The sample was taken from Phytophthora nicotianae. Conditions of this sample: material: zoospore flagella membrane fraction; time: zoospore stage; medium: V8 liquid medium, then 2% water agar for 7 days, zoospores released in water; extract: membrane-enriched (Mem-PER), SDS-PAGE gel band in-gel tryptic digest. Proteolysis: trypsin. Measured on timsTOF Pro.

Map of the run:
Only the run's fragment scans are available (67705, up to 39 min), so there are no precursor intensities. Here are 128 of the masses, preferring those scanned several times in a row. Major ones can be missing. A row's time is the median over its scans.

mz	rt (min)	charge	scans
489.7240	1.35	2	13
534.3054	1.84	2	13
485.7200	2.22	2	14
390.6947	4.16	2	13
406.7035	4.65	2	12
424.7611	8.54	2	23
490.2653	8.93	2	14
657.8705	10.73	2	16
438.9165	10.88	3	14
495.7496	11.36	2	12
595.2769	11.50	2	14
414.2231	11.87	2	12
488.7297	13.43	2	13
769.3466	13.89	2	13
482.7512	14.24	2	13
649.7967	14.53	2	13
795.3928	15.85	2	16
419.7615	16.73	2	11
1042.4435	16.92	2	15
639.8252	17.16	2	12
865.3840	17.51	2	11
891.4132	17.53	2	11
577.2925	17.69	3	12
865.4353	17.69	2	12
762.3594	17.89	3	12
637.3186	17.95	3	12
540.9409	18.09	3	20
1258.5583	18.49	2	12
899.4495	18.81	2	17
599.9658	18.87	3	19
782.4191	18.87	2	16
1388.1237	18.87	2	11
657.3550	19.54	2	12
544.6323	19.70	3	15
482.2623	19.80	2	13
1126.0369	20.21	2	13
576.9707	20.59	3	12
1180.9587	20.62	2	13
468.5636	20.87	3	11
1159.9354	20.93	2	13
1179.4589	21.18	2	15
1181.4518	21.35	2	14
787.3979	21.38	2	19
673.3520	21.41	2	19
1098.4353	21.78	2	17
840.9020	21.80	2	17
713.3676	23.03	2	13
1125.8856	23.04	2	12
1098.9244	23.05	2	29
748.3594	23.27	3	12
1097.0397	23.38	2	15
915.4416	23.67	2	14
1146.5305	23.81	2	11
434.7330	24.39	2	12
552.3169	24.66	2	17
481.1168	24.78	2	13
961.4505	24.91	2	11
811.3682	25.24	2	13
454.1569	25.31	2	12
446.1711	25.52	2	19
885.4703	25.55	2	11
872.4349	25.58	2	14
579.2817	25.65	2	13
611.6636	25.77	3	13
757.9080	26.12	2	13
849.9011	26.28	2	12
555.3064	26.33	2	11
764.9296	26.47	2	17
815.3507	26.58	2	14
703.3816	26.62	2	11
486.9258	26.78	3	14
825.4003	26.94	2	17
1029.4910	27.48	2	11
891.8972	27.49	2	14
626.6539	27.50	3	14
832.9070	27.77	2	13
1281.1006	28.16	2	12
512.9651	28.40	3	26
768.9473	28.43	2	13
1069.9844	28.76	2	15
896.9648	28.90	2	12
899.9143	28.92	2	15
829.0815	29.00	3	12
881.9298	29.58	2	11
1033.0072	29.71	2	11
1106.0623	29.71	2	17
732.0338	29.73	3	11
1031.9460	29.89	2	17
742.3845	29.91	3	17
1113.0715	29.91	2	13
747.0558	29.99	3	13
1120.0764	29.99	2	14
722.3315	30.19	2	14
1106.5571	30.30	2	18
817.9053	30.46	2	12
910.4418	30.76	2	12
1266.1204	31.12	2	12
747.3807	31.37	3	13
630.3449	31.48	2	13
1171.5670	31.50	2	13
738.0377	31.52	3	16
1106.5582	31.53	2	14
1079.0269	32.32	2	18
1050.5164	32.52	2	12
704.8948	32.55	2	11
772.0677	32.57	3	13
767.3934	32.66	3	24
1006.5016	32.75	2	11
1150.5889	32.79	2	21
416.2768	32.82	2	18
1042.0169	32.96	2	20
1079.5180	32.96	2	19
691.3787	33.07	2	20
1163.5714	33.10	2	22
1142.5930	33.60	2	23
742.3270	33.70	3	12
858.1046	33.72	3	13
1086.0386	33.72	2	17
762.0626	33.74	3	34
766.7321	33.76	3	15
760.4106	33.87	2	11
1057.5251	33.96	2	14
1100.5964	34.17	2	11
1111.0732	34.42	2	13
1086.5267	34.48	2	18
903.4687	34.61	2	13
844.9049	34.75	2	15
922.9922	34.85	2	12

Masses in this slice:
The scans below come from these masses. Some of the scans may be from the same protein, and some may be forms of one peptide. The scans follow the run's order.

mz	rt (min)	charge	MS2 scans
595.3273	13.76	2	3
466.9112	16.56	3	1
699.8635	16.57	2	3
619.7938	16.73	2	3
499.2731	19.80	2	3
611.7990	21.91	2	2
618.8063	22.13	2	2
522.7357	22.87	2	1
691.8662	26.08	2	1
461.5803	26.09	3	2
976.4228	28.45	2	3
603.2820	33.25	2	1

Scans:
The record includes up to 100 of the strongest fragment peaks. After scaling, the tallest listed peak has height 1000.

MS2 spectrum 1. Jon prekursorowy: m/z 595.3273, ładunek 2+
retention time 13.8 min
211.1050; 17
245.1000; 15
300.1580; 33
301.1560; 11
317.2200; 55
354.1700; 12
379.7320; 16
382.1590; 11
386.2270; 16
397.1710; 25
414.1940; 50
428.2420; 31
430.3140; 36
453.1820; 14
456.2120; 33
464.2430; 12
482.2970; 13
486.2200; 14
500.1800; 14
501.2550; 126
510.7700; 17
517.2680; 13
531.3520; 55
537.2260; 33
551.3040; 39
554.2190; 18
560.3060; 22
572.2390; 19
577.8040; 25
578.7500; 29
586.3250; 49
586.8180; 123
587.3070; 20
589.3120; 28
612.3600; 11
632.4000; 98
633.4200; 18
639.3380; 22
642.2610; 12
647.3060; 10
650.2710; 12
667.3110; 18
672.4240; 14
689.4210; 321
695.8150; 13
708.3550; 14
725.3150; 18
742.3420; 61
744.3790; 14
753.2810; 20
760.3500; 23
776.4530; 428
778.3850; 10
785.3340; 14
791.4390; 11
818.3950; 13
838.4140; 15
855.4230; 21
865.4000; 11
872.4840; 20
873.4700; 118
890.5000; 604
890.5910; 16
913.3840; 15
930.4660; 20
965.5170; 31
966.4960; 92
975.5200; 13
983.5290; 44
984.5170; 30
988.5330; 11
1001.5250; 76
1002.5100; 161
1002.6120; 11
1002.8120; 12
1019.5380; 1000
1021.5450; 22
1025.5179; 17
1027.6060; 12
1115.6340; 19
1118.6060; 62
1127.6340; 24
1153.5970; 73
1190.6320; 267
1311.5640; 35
Identified fragments: 317.2200 y3 +GIK, 531.3520 y5 +TI, 632.4000 y6 +T, 689.4210 y7 +G, 776.4530 y8 +S, 890.5000 y9 +N, 1019.5380 y10 +E, 1118.6060 y11 +V, 300.1580 b3 +AVE, 414.1940 b4 +N, 760.3500 b8, 930.4660 b10 +IG, 872.4840 y9-H2O, 873.4700 y9-NH3, 1001.5250 y10-H2O, 1002.5100 y10-NH3, 397.1710 b4-NH3, 742.3420 b8-H2O, 855.4230 b9-H2O, 1025.5179 b11-H2O, 586.3250 prec-H2O^2, 586.8180 prec-NH3^2
Leading candidate: AVENSGTTIGIK
P(correct): 0.99
From: Proteasome subunit alpha type-3 (AM587_10014140, W2GAZ9)

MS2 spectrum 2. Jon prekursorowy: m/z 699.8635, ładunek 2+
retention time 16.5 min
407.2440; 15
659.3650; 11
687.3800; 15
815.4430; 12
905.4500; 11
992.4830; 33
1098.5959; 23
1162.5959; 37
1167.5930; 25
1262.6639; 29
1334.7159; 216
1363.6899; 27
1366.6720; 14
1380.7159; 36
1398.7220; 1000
Identified fragments: 687.3800 y7, 905.4500 y9 +M[+15.9949]A, 992.4830 y10 +S, 1162.5959 y12 +GL, 407.2440 b4, 1167.5930 b12, 1098.5959 y12-CH4SO, 1398.7220 prec
Leading candidate: HVGLSM[+15.9949]AGLVADGR
P(correct): 0.90
From: Proteasome subunit alpha type-3 (AM587_10014140, W2GAZ9)

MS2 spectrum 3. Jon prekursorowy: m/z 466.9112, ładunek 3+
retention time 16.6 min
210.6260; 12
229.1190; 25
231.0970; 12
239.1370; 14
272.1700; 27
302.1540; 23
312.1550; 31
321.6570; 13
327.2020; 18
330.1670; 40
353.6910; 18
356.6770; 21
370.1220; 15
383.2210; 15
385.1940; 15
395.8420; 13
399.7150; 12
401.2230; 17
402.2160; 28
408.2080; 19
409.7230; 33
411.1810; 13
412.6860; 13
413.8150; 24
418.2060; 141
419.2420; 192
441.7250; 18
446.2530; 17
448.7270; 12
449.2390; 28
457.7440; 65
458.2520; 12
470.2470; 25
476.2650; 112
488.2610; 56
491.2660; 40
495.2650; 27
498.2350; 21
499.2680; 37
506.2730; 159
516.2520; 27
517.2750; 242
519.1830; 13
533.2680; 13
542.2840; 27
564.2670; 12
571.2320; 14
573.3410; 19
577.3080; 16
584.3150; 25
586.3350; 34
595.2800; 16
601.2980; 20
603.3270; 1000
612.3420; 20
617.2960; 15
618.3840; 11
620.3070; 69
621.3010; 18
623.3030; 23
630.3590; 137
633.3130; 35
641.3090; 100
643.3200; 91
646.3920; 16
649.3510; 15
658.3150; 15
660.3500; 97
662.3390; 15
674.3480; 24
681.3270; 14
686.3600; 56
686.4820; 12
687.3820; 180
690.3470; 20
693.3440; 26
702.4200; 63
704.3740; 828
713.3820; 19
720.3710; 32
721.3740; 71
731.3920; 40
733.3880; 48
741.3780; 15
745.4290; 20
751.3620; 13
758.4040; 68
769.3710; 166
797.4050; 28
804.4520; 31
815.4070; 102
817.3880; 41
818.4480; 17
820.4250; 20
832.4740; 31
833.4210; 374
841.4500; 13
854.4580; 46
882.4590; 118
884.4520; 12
Identified fragments: 418.2060 y4, 517.2750 y5 +V, 630.3590 y6 +L, 687.3820 y7 +G, 641.3090 b6, 356.6770 b7^2 +A, 769.3710 b8 +G, 385.1940 b8^2, 882.4590 b9 +L, 441.7250 b9^2, 491.2660 b10^2 +V, 499.2680 y5-H2O, 612.3420 y6-H2O, 841.4500 y9-CH4SO, 476.2650 b5-H2O, 577.3080 b6-CH4SO, 623.3030 b6-H2O, 312.1550 b6-H2O^2, 751.3620 b8-H2O, 741.3780 a8, 854.4580 a9
Leading candidate: HVGLSM[+15.9949]AGLVADGR
P(correct): 0.90
From: Proteasome subunit alpha type-3 (AM587_10014140, W2GAZ9)
Another precursor seems to contribute: VETPSPFR (2+), giving 229.1190 b2, 330.1670 b3, 419.2420 y3, 506.2730 y4, 603.3270 y5, 704.3740 y6, 833.4210 y7

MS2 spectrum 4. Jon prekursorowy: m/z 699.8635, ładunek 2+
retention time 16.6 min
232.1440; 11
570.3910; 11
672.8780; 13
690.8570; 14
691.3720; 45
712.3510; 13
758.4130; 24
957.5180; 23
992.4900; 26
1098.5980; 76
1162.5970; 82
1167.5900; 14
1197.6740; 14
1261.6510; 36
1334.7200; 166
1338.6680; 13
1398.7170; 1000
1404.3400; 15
Same precursor as scan 2 and at about the same time. Shared peaks include scan 2's b12, y10 and y12.
Identified fragments: 232.1440 y2 +GR, 758.4130 y8, 992.4900 y10 +SM[+15.9949], 1162.5970 y12 +GL, 1261.6510 y13 +V, 712.3510 b7, 1167.5900 b12, 1098.5980 y12-CH4SO, 1197.6740 y13-CH4SO, 690.8570 prec-H2O^2, 1398.7170 prec
Leading candidate: HVGLSM[+15.9949]AGLVADGR
P(correct): 0.90
From: Proteasome subunit alpha type-3 (AM587_10014140, W2GAZ9)

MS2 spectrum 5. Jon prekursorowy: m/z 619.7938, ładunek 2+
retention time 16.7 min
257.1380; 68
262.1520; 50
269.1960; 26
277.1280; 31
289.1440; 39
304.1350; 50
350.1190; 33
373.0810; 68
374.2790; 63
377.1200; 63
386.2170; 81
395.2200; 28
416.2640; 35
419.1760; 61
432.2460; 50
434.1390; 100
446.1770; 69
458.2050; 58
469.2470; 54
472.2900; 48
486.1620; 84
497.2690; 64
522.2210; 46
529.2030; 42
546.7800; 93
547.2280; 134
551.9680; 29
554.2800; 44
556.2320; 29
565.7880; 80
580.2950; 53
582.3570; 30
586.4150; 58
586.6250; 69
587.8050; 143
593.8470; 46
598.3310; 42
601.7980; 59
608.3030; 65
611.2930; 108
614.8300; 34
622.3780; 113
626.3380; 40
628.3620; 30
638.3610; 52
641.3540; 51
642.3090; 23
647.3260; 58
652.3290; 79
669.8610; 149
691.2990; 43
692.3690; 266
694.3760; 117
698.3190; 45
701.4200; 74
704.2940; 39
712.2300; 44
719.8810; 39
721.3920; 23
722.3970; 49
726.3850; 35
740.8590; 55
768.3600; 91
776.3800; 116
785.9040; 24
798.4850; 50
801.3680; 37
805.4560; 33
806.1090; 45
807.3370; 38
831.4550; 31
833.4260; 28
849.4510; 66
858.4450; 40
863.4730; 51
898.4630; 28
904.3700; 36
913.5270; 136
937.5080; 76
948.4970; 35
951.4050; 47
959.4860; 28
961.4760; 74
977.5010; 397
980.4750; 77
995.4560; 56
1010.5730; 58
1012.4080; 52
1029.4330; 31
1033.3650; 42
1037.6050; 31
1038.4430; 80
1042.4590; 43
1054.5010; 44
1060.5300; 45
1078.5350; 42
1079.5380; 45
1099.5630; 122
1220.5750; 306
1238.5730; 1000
Identified fragments: 432.2460 y4, 692.3690 y6 +IM[+15.9949], 805.4560 y7 +I, 977.5010 y9 +DG, 1078.5350 y10 +T, 377.1200 b3 +C[+57.0215]TD, 434.1390 b4 +G, 547.2280 b5 +I, 807.3370 b7 +IM[+15.9949], 959.4860 y9-H2O, 1060.5300 y10-H2O, 529.2030 b5-H2O, 611.2930 prec-NH3^2, 1079.5380 y10 isotope
Leading candidate: C[+57.0215]TDGIIM[+15.9949]GVEK
P(correct): 0.99
From: Proteasome subunit alpha type-3 (AM587_10014140, W2GAZ9)

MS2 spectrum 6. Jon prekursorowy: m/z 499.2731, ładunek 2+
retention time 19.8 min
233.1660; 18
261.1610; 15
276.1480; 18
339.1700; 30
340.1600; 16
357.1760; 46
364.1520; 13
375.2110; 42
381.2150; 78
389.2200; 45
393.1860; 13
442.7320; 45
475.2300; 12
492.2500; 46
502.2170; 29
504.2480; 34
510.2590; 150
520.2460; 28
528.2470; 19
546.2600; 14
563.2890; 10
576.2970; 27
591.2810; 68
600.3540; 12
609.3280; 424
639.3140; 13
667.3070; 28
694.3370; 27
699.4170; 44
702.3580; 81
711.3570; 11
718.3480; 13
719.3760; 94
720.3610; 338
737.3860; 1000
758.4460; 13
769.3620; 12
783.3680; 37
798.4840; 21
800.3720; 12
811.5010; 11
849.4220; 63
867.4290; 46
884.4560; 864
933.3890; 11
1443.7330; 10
Identified fragments: 381.2150 y3 +YAK, 510.2590 y4 +E, 609.3280 y5 +V, 737.3860 y6 +Q, 884.4560 y7 +F, 442.7320 y7^2, 261.1610 b2 +IF, 389.2200 b3 +Q, 492.2500 y4-H2O, 719.3760 y6-H2O, 720.3610 y6-NH3, 867.4290 y7-NH3, 233.1660 a2, 339.1700 internal QVE-H2O, 357.1760 internal QVE, 364.1520 internal EYA, 504.2480 internal FQVE, 520.2460 internal QVEY
Leading candidate: IFQVEYAK
P(correct): 0.99
From: Proteasome subunit alpha type-3 (AM587_10014140, W2GAZ9)

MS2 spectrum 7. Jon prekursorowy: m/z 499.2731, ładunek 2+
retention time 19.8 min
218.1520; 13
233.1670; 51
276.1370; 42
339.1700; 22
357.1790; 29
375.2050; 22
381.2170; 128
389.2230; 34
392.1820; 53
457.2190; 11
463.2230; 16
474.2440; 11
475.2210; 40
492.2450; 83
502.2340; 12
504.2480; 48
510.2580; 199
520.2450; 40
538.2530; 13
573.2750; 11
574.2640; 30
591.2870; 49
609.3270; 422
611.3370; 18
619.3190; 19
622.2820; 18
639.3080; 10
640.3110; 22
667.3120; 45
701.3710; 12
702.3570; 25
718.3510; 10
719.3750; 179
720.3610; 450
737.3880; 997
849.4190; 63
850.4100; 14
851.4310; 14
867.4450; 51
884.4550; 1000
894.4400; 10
Same precursor as scan 6 and at about the same time. The peaks in common include scan 6's b3, y3, y4, y5, y6 and y7.
Identified fragments: 218.1520 y2 +AK, 381.2170 y3 +Y, 510.2580 y4 +E, 609.3270 y5 +V, 737.3880 y6 +Q, 884.4550 y7 +F, 389.2230 b3 +IFQ, 851.4310 b7, 492.2450 y4-H2O, 719.3750 y6-H2O, 720.3610 y6-NH3, 233.1670 a2, 276.1370 internal FQ, 339.1700 internal QVE-H2O, 357.1790 internal QVE, 375.2050 internal FQV, 392.1820 internal VEY, 463.2230 internal VEYA, 504.2480 internal FQVE, 520.2450 internal QVEY
Leading candidate: IFQVEYAK
P(correct): 0.99
From: Proteasome subunit alpha type-3 (AM587_10014140, W2GAZ9)

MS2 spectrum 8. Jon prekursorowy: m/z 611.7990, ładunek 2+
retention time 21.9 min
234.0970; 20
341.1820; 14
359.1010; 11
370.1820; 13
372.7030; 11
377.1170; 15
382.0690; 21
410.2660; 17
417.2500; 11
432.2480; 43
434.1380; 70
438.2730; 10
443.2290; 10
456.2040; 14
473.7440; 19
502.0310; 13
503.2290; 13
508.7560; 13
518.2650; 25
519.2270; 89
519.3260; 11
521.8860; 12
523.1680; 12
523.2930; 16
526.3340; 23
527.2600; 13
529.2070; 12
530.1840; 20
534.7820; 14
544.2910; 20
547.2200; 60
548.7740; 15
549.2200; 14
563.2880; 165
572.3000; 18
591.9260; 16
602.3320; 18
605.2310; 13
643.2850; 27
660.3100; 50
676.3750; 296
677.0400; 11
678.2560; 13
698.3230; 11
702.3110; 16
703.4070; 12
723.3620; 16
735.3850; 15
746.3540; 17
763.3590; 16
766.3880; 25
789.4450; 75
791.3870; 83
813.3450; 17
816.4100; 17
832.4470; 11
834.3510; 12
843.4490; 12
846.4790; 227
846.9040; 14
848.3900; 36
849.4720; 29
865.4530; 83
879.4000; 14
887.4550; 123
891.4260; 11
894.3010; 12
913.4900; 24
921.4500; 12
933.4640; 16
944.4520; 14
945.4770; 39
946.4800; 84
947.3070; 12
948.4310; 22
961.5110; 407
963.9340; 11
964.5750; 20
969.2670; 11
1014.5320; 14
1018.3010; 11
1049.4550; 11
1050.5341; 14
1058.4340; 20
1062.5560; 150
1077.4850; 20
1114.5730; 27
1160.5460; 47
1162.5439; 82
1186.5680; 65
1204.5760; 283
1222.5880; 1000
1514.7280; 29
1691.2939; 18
Relative to scan 5, this peptide measures about 15.99 Da lighter. Shared peaks include that scan's b3, b4, b5 and y4. Moved by the same mass: that scan's y6 to 676.3750, y9 to 961.5110, y10 to 1062.5560.
Identified fragments: 432.2480 y4, 563.2880 y5 +M, 676.3750 y6 +I, 789.4450 y7 +I, 846.4790 y8 +G, 961.5110 y9 +D, 1062.5560 y10 +T, 377.1170 b3 +C[+57.0215]TD, 434.1380 b4 +G, 547.2200 b5 +I, 660.3100 b6 +I, 359.1010 b3-H2O, 529.2070 b5-H2O, 519.2270 a5, 1222.5880 prec
Leading candidate: C[+57.0215]TDGIIMGVEK
P(correct): 0.99
From: Proteasome subunit alpha type-3 (AM587_10014140, W2GAZ9)

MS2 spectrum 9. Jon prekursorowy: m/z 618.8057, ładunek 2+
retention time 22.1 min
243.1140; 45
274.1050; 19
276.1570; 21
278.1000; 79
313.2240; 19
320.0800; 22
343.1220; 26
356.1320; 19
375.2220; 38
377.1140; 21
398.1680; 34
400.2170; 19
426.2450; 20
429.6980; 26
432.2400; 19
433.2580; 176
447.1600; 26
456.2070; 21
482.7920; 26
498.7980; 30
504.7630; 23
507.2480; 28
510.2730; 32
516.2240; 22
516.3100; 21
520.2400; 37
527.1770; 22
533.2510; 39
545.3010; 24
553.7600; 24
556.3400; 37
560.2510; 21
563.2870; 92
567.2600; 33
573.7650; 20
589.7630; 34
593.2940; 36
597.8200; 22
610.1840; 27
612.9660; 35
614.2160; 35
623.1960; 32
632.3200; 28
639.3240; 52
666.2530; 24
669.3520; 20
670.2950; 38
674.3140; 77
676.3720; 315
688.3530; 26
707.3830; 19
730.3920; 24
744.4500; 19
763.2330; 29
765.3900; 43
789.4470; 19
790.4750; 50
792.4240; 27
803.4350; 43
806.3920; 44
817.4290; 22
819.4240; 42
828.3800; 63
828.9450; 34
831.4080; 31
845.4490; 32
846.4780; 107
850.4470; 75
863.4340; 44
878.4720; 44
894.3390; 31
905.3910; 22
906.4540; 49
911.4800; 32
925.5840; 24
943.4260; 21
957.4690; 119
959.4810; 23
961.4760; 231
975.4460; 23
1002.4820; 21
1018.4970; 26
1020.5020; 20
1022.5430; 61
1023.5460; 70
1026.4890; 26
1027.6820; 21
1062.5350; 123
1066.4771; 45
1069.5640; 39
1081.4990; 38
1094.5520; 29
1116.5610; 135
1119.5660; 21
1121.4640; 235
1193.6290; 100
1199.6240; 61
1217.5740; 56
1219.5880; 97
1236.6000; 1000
Identified fragments: 276.1570 y2 +EK, 375.2220 y3 +V, 432.2400 y4 +G, 563.2870 y5 +M, 676.3720 y6 +I, 789.4470 y7 +I, 846.4780 y8 +G, 1062.5350 y10 +TD, 674.3140 b6, 943.4260 b9-H2O
Leading candidate: C[+71.0371]TDGIIMGVEK
P(correct): 0.40
From: Proteasome subunit alpha type-3 (AM587_10014140, W2GAZ9), if the peptide is right

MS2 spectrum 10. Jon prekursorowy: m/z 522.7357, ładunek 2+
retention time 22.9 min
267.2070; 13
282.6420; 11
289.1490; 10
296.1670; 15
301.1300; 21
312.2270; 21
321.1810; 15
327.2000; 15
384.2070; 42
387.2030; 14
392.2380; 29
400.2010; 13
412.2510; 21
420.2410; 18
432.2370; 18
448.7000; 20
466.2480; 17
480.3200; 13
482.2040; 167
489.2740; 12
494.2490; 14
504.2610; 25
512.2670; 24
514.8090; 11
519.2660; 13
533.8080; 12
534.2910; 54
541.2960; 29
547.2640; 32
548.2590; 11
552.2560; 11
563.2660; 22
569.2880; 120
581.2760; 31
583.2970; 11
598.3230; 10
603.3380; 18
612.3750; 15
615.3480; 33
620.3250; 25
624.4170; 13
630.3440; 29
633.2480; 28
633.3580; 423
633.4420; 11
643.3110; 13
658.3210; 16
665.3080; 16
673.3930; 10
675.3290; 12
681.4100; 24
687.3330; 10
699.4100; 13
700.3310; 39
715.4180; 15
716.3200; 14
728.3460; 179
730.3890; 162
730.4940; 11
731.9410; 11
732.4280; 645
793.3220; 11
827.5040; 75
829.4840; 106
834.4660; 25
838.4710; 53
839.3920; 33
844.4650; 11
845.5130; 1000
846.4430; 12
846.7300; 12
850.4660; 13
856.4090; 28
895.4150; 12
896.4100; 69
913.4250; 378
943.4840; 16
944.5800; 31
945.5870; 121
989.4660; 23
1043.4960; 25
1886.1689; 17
Identified fragments: 482.2040 y3 +HYY, 581.2760 y4 +V, 728.3460 y5 +F, 856.4090 y6 +Q, 913.4250 y7 +G, 563.2660 b5, 700.3310 b6 +H, 839.3920 y6-NH3, 896.4100 y7-NH3, 448.7000 y7-NH3^2
Leading candidate: MGQFVHYY
P(correct): 0.99
From: Proteasome subunit alpha type-3 (AM587_10014140, W2GAZ9)

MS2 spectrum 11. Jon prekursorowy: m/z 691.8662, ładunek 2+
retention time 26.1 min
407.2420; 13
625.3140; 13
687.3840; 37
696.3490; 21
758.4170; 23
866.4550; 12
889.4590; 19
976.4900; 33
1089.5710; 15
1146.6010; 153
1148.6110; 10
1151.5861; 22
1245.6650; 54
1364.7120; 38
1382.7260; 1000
Against scan 3, this peptide measures about 15.99 Da lighter. The peaks in common include that scan's y7. Shifted by that mass: scan 3's b6 to 625.3140, b9 to 866.4550.
Identified fragments: 687.3840 y7, 758.4170 y8 +A, 889.4590 y9 +M, 976.4900 y10 +S, 1089.5710 y11 +L, 1146.6010 y12 +G, 1245.6650 y13 +V, 407.2420 b4, 625.3140 b6 +SM, 696.3490 b7 +A, 866.4550 b9 +GL, 1151.5861 b12 +VAD, 1382.7260 prec
Leading candidate: HVGLSMAGLVADGR
P(correct): 0.99
From: Proteasome subunit alpha type-3 (AM587_10014140, W2GAZ9)

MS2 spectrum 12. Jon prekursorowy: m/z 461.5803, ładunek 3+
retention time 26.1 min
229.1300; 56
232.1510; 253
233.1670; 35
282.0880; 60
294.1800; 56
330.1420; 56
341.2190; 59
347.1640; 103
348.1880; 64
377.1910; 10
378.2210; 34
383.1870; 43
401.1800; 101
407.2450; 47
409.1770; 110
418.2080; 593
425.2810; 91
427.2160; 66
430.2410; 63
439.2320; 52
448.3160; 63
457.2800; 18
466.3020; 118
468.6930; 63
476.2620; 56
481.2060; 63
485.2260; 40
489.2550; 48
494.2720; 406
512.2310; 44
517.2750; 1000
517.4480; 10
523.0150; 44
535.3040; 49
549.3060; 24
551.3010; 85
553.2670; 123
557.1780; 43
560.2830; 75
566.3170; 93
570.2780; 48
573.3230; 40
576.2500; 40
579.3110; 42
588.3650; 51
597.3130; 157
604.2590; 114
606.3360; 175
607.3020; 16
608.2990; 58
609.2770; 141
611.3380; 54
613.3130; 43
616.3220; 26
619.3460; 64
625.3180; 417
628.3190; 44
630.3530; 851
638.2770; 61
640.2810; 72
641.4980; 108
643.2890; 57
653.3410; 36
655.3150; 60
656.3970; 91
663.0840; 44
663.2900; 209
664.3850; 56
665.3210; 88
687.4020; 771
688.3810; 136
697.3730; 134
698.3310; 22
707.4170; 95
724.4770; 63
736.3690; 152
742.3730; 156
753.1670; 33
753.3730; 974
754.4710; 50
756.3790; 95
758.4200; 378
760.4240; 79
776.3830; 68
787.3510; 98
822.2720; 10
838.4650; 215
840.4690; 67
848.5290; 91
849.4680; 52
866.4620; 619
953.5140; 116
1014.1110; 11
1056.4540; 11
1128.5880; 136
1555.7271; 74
Same neutral mass as scan 11, at another charge and at about the same time. Recurring here: that scan's b4, b6, b9 and y8.
Identified fragments: 347.1640 y3 +DGR, 418.2080 y4 +A, 517.2750 y5 +V, 630.3530 y6 +L, 758.4200 y8 +AG, 407.2450 b4, 494.2720 b5 +S, 625.3180 b6 +M, 753.3730 b8 +AG, 377.1910 b8^2, 866.4620 b9 +L, 330.1420 y3-NH3, 401.1800 y4-NH3, 1128.5880 y12-H2O, 476.2620 b5-H2O, 607.3020 b6-H2O, 838.4650 a9, 341.2190 internal AGLV
Leading candidate: HVGLSMAGLVADGR
P(correct): 0.99
From: Proteasome subunit alpha type-3 (AM587_10014140, W2GAZ9)

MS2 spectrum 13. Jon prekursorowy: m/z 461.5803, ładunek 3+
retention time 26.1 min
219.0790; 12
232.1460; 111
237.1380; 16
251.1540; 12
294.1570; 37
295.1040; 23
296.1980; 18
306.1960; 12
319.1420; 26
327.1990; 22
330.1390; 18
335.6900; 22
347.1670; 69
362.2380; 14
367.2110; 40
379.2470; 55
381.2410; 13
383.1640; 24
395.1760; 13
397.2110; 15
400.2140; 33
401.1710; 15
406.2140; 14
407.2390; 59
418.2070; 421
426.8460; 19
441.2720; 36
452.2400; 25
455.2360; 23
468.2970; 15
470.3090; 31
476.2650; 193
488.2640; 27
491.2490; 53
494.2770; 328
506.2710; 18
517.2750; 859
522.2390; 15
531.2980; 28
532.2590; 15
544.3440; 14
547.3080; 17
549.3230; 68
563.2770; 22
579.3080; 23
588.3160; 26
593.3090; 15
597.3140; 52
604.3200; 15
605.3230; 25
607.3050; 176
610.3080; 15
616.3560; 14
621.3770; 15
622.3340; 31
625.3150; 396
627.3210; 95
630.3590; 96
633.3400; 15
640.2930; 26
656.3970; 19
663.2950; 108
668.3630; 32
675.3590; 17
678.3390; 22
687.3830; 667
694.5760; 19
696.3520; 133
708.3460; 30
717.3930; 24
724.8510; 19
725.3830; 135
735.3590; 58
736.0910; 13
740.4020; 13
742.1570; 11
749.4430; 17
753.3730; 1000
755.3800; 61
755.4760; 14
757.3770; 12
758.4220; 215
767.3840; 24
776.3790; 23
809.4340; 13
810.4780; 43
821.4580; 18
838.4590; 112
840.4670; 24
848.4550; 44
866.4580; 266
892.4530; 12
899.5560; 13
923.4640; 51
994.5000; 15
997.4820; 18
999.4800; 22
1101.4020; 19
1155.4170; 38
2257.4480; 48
Same precursor as scan 12 and at about the same time. Shared peaks include that scan's b6, b8, b9, y3, y4, y5, y6 and y8.
Identified fragments: 347.1670 y3 +DGR, 418.2070 y4 +A, 517.2750 y5 +V, 630.3590 y6 +L, 687.3830 y7 +G, 758.4220 y8 +A, 237.1380 b2 +HV, 294.1570 b3 +G, 407.2390 b4 +L, 494.2770 b5 +S, 625.3150 b6 +M, 696.3520 b7 +A, 753.3730 b8 +G, 866.4580 b9 +L, 330.1390 y3-NH3, 740.4020 y8-H2O, 476.2650 b5-H2O, 607.3050 b6-H2O, 678.3390 b7-H2O, 735.3590 b8-H2O, 848.4550 b9-H2O, 379.2470 a4, 725.3830 a8, 838.4590 a9, 219.0790 internal SM
Leading candidate: HVGLSMAGLVADGR
P(correct): 0.99
From: Proteasome subunit alpha type-3 (AM587_10014140, W2GAZ9)

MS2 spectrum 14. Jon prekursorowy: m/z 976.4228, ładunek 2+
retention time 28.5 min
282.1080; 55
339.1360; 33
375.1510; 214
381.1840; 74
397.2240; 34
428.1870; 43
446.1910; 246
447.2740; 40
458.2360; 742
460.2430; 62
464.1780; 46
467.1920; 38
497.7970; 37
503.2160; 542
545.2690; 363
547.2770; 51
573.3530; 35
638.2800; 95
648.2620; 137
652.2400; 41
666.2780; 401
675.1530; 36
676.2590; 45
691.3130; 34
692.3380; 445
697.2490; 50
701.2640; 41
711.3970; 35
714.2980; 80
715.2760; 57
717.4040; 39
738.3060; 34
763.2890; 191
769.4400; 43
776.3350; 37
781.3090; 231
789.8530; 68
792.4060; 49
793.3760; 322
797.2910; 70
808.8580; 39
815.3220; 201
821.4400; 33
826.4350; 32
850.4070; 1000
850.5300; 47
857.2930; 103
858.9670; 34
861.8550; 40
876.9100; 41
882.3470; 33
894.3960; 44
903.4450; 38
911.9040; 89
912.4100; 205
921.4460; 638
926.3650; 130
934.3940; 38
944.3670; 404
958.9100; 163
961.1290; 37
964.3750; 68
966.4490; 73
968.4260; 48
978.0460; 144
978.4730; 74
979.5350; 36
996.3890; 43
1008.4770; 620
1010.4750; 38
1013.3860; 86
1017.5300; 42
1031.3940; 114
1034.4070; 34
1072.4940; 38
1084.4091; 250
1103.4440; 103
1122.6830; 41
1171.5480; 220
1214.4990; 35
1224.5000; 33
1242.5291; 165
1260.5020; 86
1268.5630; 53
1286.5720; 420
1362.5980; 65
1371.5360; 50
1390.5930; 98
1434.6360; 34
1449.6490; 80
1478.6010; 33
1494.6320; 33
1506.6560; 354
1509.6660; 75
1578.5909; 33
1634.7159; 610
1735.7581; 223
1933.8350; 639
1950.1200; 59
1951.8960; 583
Identified fragments: 458.2360 y4, 545.2690 y5 +S, 692.3380 y6 +F, 793.3760 y7 +T, 850.4070 y8 +G, 921.4460 y9 +A, 1008.4770 y10 +S, 1171.5480 y11 +Y, 1286.5720 y12 +D, 1449.6490 y13 +Y, 1506.6560 y14 +G, 1634.7159 y16 +GA, 1735.7581 y17 +T, 911.9040 y18^2 +S, 375.1510 b4, 446.1910 b5 +A, 503.2160 b6 +G, 666.2780 b7 +Y, 781.3090 b8 +D, 944.3670 b9 +Y, 1031.3940 b10 +S, 1260.5020 b13 +AGT, 903.4450 y9-H2O, 1268.5630 y12-H2O, 808.8580 y16-H2O^2, 648.2620 b7-H2O, 763.2890 b8-H2O, 926.3650 b9-H2O, 1013.3860 b10-H2O, 1084.4091 b11-H2O, 638.2800 a7
Leading candidate: [+42.0106]-SSTGAGYDYSAGTFSPEGR
P(correct): 0.99
From: Proteasome subunit alpha type-3 (AM587_10014140, W2GAZ9)

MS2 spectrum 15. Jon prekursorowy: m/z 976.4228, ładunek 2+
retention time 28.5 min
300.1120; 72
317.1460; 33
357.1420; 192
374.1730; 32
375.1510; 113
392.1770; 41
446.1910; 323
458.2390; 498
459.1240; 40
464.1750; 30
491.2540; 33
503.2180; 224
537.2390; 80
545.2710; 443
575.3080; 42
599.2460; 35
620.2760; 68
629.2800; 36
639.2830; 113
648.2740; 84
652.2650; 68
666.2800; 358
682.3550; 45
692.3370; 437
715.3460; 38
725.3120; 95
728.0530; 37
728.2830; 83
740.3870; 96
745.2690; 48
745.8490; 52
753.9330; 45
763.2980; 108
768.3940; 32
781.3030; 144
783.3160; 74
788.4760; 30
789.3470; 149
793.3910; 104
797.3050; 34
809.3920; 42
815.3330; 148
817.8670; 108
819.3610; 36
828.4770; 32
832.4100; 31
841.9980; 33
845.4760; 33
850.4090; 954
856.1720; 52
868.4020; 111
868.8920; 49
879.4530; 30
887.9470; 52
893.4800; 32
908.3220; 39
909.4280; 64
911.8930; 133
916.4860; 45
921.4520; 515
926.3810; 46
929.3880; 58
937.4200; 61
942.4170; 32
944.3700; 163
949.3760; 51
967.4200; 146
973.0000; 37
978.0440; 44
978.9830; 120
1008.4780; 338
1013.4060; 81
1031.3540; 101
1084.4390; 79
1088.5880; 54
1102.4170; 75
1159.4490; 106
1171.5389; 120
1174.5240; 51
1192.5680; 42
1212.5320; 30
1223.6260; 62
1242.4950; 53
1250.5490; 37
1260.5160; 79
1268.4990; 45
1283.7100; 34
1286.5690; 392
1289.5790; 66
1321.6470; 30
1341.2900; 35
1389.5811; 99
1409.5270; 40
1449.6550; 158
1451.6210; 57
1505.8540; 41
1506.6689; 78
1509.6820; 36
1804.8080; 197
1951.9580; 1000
Same precursor as scan 14 and at about the same time. Recurring here: that scan's y8, y9, y10, y11, y12, y13, y14 and y18^2.
Identified fragments: 458.2390 y4, 545.2710 y5 +S, 692.3370 y6 +F, 793.3910 y7 +T, 850.4090 y8 +G, 921.4520 y9 +A, 1008.4780 y10 +S, 1171.5389 y11 +Y, 1286.5690 y12 +D, 1449.6550 y13 +Y, 725.3120 y13^2, 1506.6689 y14 +G, 789.3470 y15^2 +A, 817.8670 y16^2 +G, 868.4020 y17^2 +T, 911.8930 y18^2 +S, 375.1510 b4, 446.1910 b5 +A, 503.2180 b6 +G, 666.2800 b7 +Y, 781.3030 b8 +D, 944.3700 b9 +Y, 1102.4170 b11 +SA, 1159.4490 b12 +G, 1260.5160 b13 +T, 832.4100 y8-H2O, 1804.8080 y18-H2O, 357.1420 b4-H2O, 648.2740 b7-H2O, 763.2980 b8-H2O, 1013.4060 b10-H2O, 1084.4390 b11-H2O, 1242.4950 b13-H2O, 1389.5811 b14-H2O, 967.4200 prec-H2O^2, 317.1460 internal STGA
Leading candidate: [+42.0106]-SSTGAGYDYSAGTFSPEGR
P(correct): 0.99
From: Proteasome subunit alpha type-3 (AM587_10014140, W2GAZ9)

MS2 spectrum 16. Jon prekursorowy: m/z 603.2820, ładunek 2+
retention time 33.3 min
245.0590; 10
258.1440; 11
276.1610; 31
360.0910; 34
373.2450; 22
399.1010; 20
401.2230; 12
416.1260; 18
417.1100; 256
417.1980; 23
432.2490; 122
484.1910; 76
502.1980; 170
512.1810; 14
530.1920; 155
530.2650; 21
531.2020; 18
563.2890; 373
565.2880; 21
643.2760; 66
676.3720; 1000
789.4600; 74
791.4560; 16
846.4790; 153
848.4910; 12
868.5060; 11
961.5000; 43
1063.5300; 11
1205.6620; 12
Against scan 8, the neutral mass is about 17.03 Da lighter. The peaks in common include scan 8's y4, y5, y6, y7, y8 and y9. Moved by the same mass: that scan's b3 to 360.0910, b4 to 417.1100, b5 to 530.1920, b6 to 643.2760.
Identified fragments: 432.2490 y4, 563.2890 y5 +M, 676.3720 y6 +I, 789.4600 y7 +I, 846.4790 y8 +G, 961.5000 y9 +D, 245.0590 b2 +C[+39.9949]T, 360.0910 b3 +D, 417.1100 b4 +G, 530.1920 b5 +I, 643.2760 b6 +I, 258.1440 y2-H2O, 399.1010 b4-H2O, 512.1810 b5-H2O, 502.1980 a5, 401.2230 internal IMGV
Leading candidate: C[+39.9949]TDGIIMGVEK
P(correct): 0.75
From: Proteasome subunit alpha type-3 (AM587_10014140, W2GAZ9), if the peptide is right

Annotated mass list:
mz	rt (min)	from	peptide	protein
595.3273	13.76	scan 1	AVENSGTTIGIK	Proteasome subunit alpha type-3 (W2GAZ9)
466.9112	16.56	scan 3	HVGLSM[+15.9949]AGLVADGR	Proteasome subunit alpha type-3 (W2GAZ9)
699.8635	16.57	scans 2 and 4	HVGLSM[+15.9949]AGLVADGR	Proteasome subunit alpha type-3 (W2GAZ9)
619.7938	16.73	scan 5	C[+57.0215]TDGIIM[+15.9949]GVEK	Proteasome subunit alpha type-3 (W2GAZ9)
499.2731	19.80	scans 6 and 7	IFQVEYAK	Proteasome subunit alpha type-3 (W2GAZ9)
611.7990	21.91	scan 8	C[+57.0215]TDGIIMGVEK	Proteasome subunit alpha type-3 (W2GAZ9)
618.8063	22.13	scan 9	C[+71.0371]TDGIIMGVEK (only a guess)	Proteasome subunit alpha type-3 (W2GAZ9), if the peptide is right
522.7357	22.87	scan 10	MGQFVHYY	Proteasome subunit alpha type-3 (W2GAZ9)
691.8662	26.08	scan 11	HVGLSMAGLVADGR	Proteasome subunit alpha type-3 (W2GAZ9)
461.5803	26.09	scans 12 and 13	HVGLSMAGLVADGR	Proteasome subunit alpha type-3 (W2GAZ9)
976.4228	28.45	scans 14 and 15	[+42.0106]-SSTGAGYDYSAGTFSPEGR	Proteasome subunit alpha type-3 (W2GAZ9)
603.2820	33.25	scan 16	C[+39.9949]TDGIIMGVEK (uncertain)	Proteasome subunit alpha type-3 (W2GAZ9), if the peptide is right

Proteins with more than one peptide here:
- Scans 1, 2, 3, 4, 5, 6, 7, 8, 10, 11, 12, 13, 14 and 15: 6 peptides of Proteasome subunit alpha type-3 (AM587_10014140, W2GAZ9). These scans cover residues 2-28, 30-52, 73-86 and 116-123 of its 258 residues. Scans 9 and 16 may belong here too.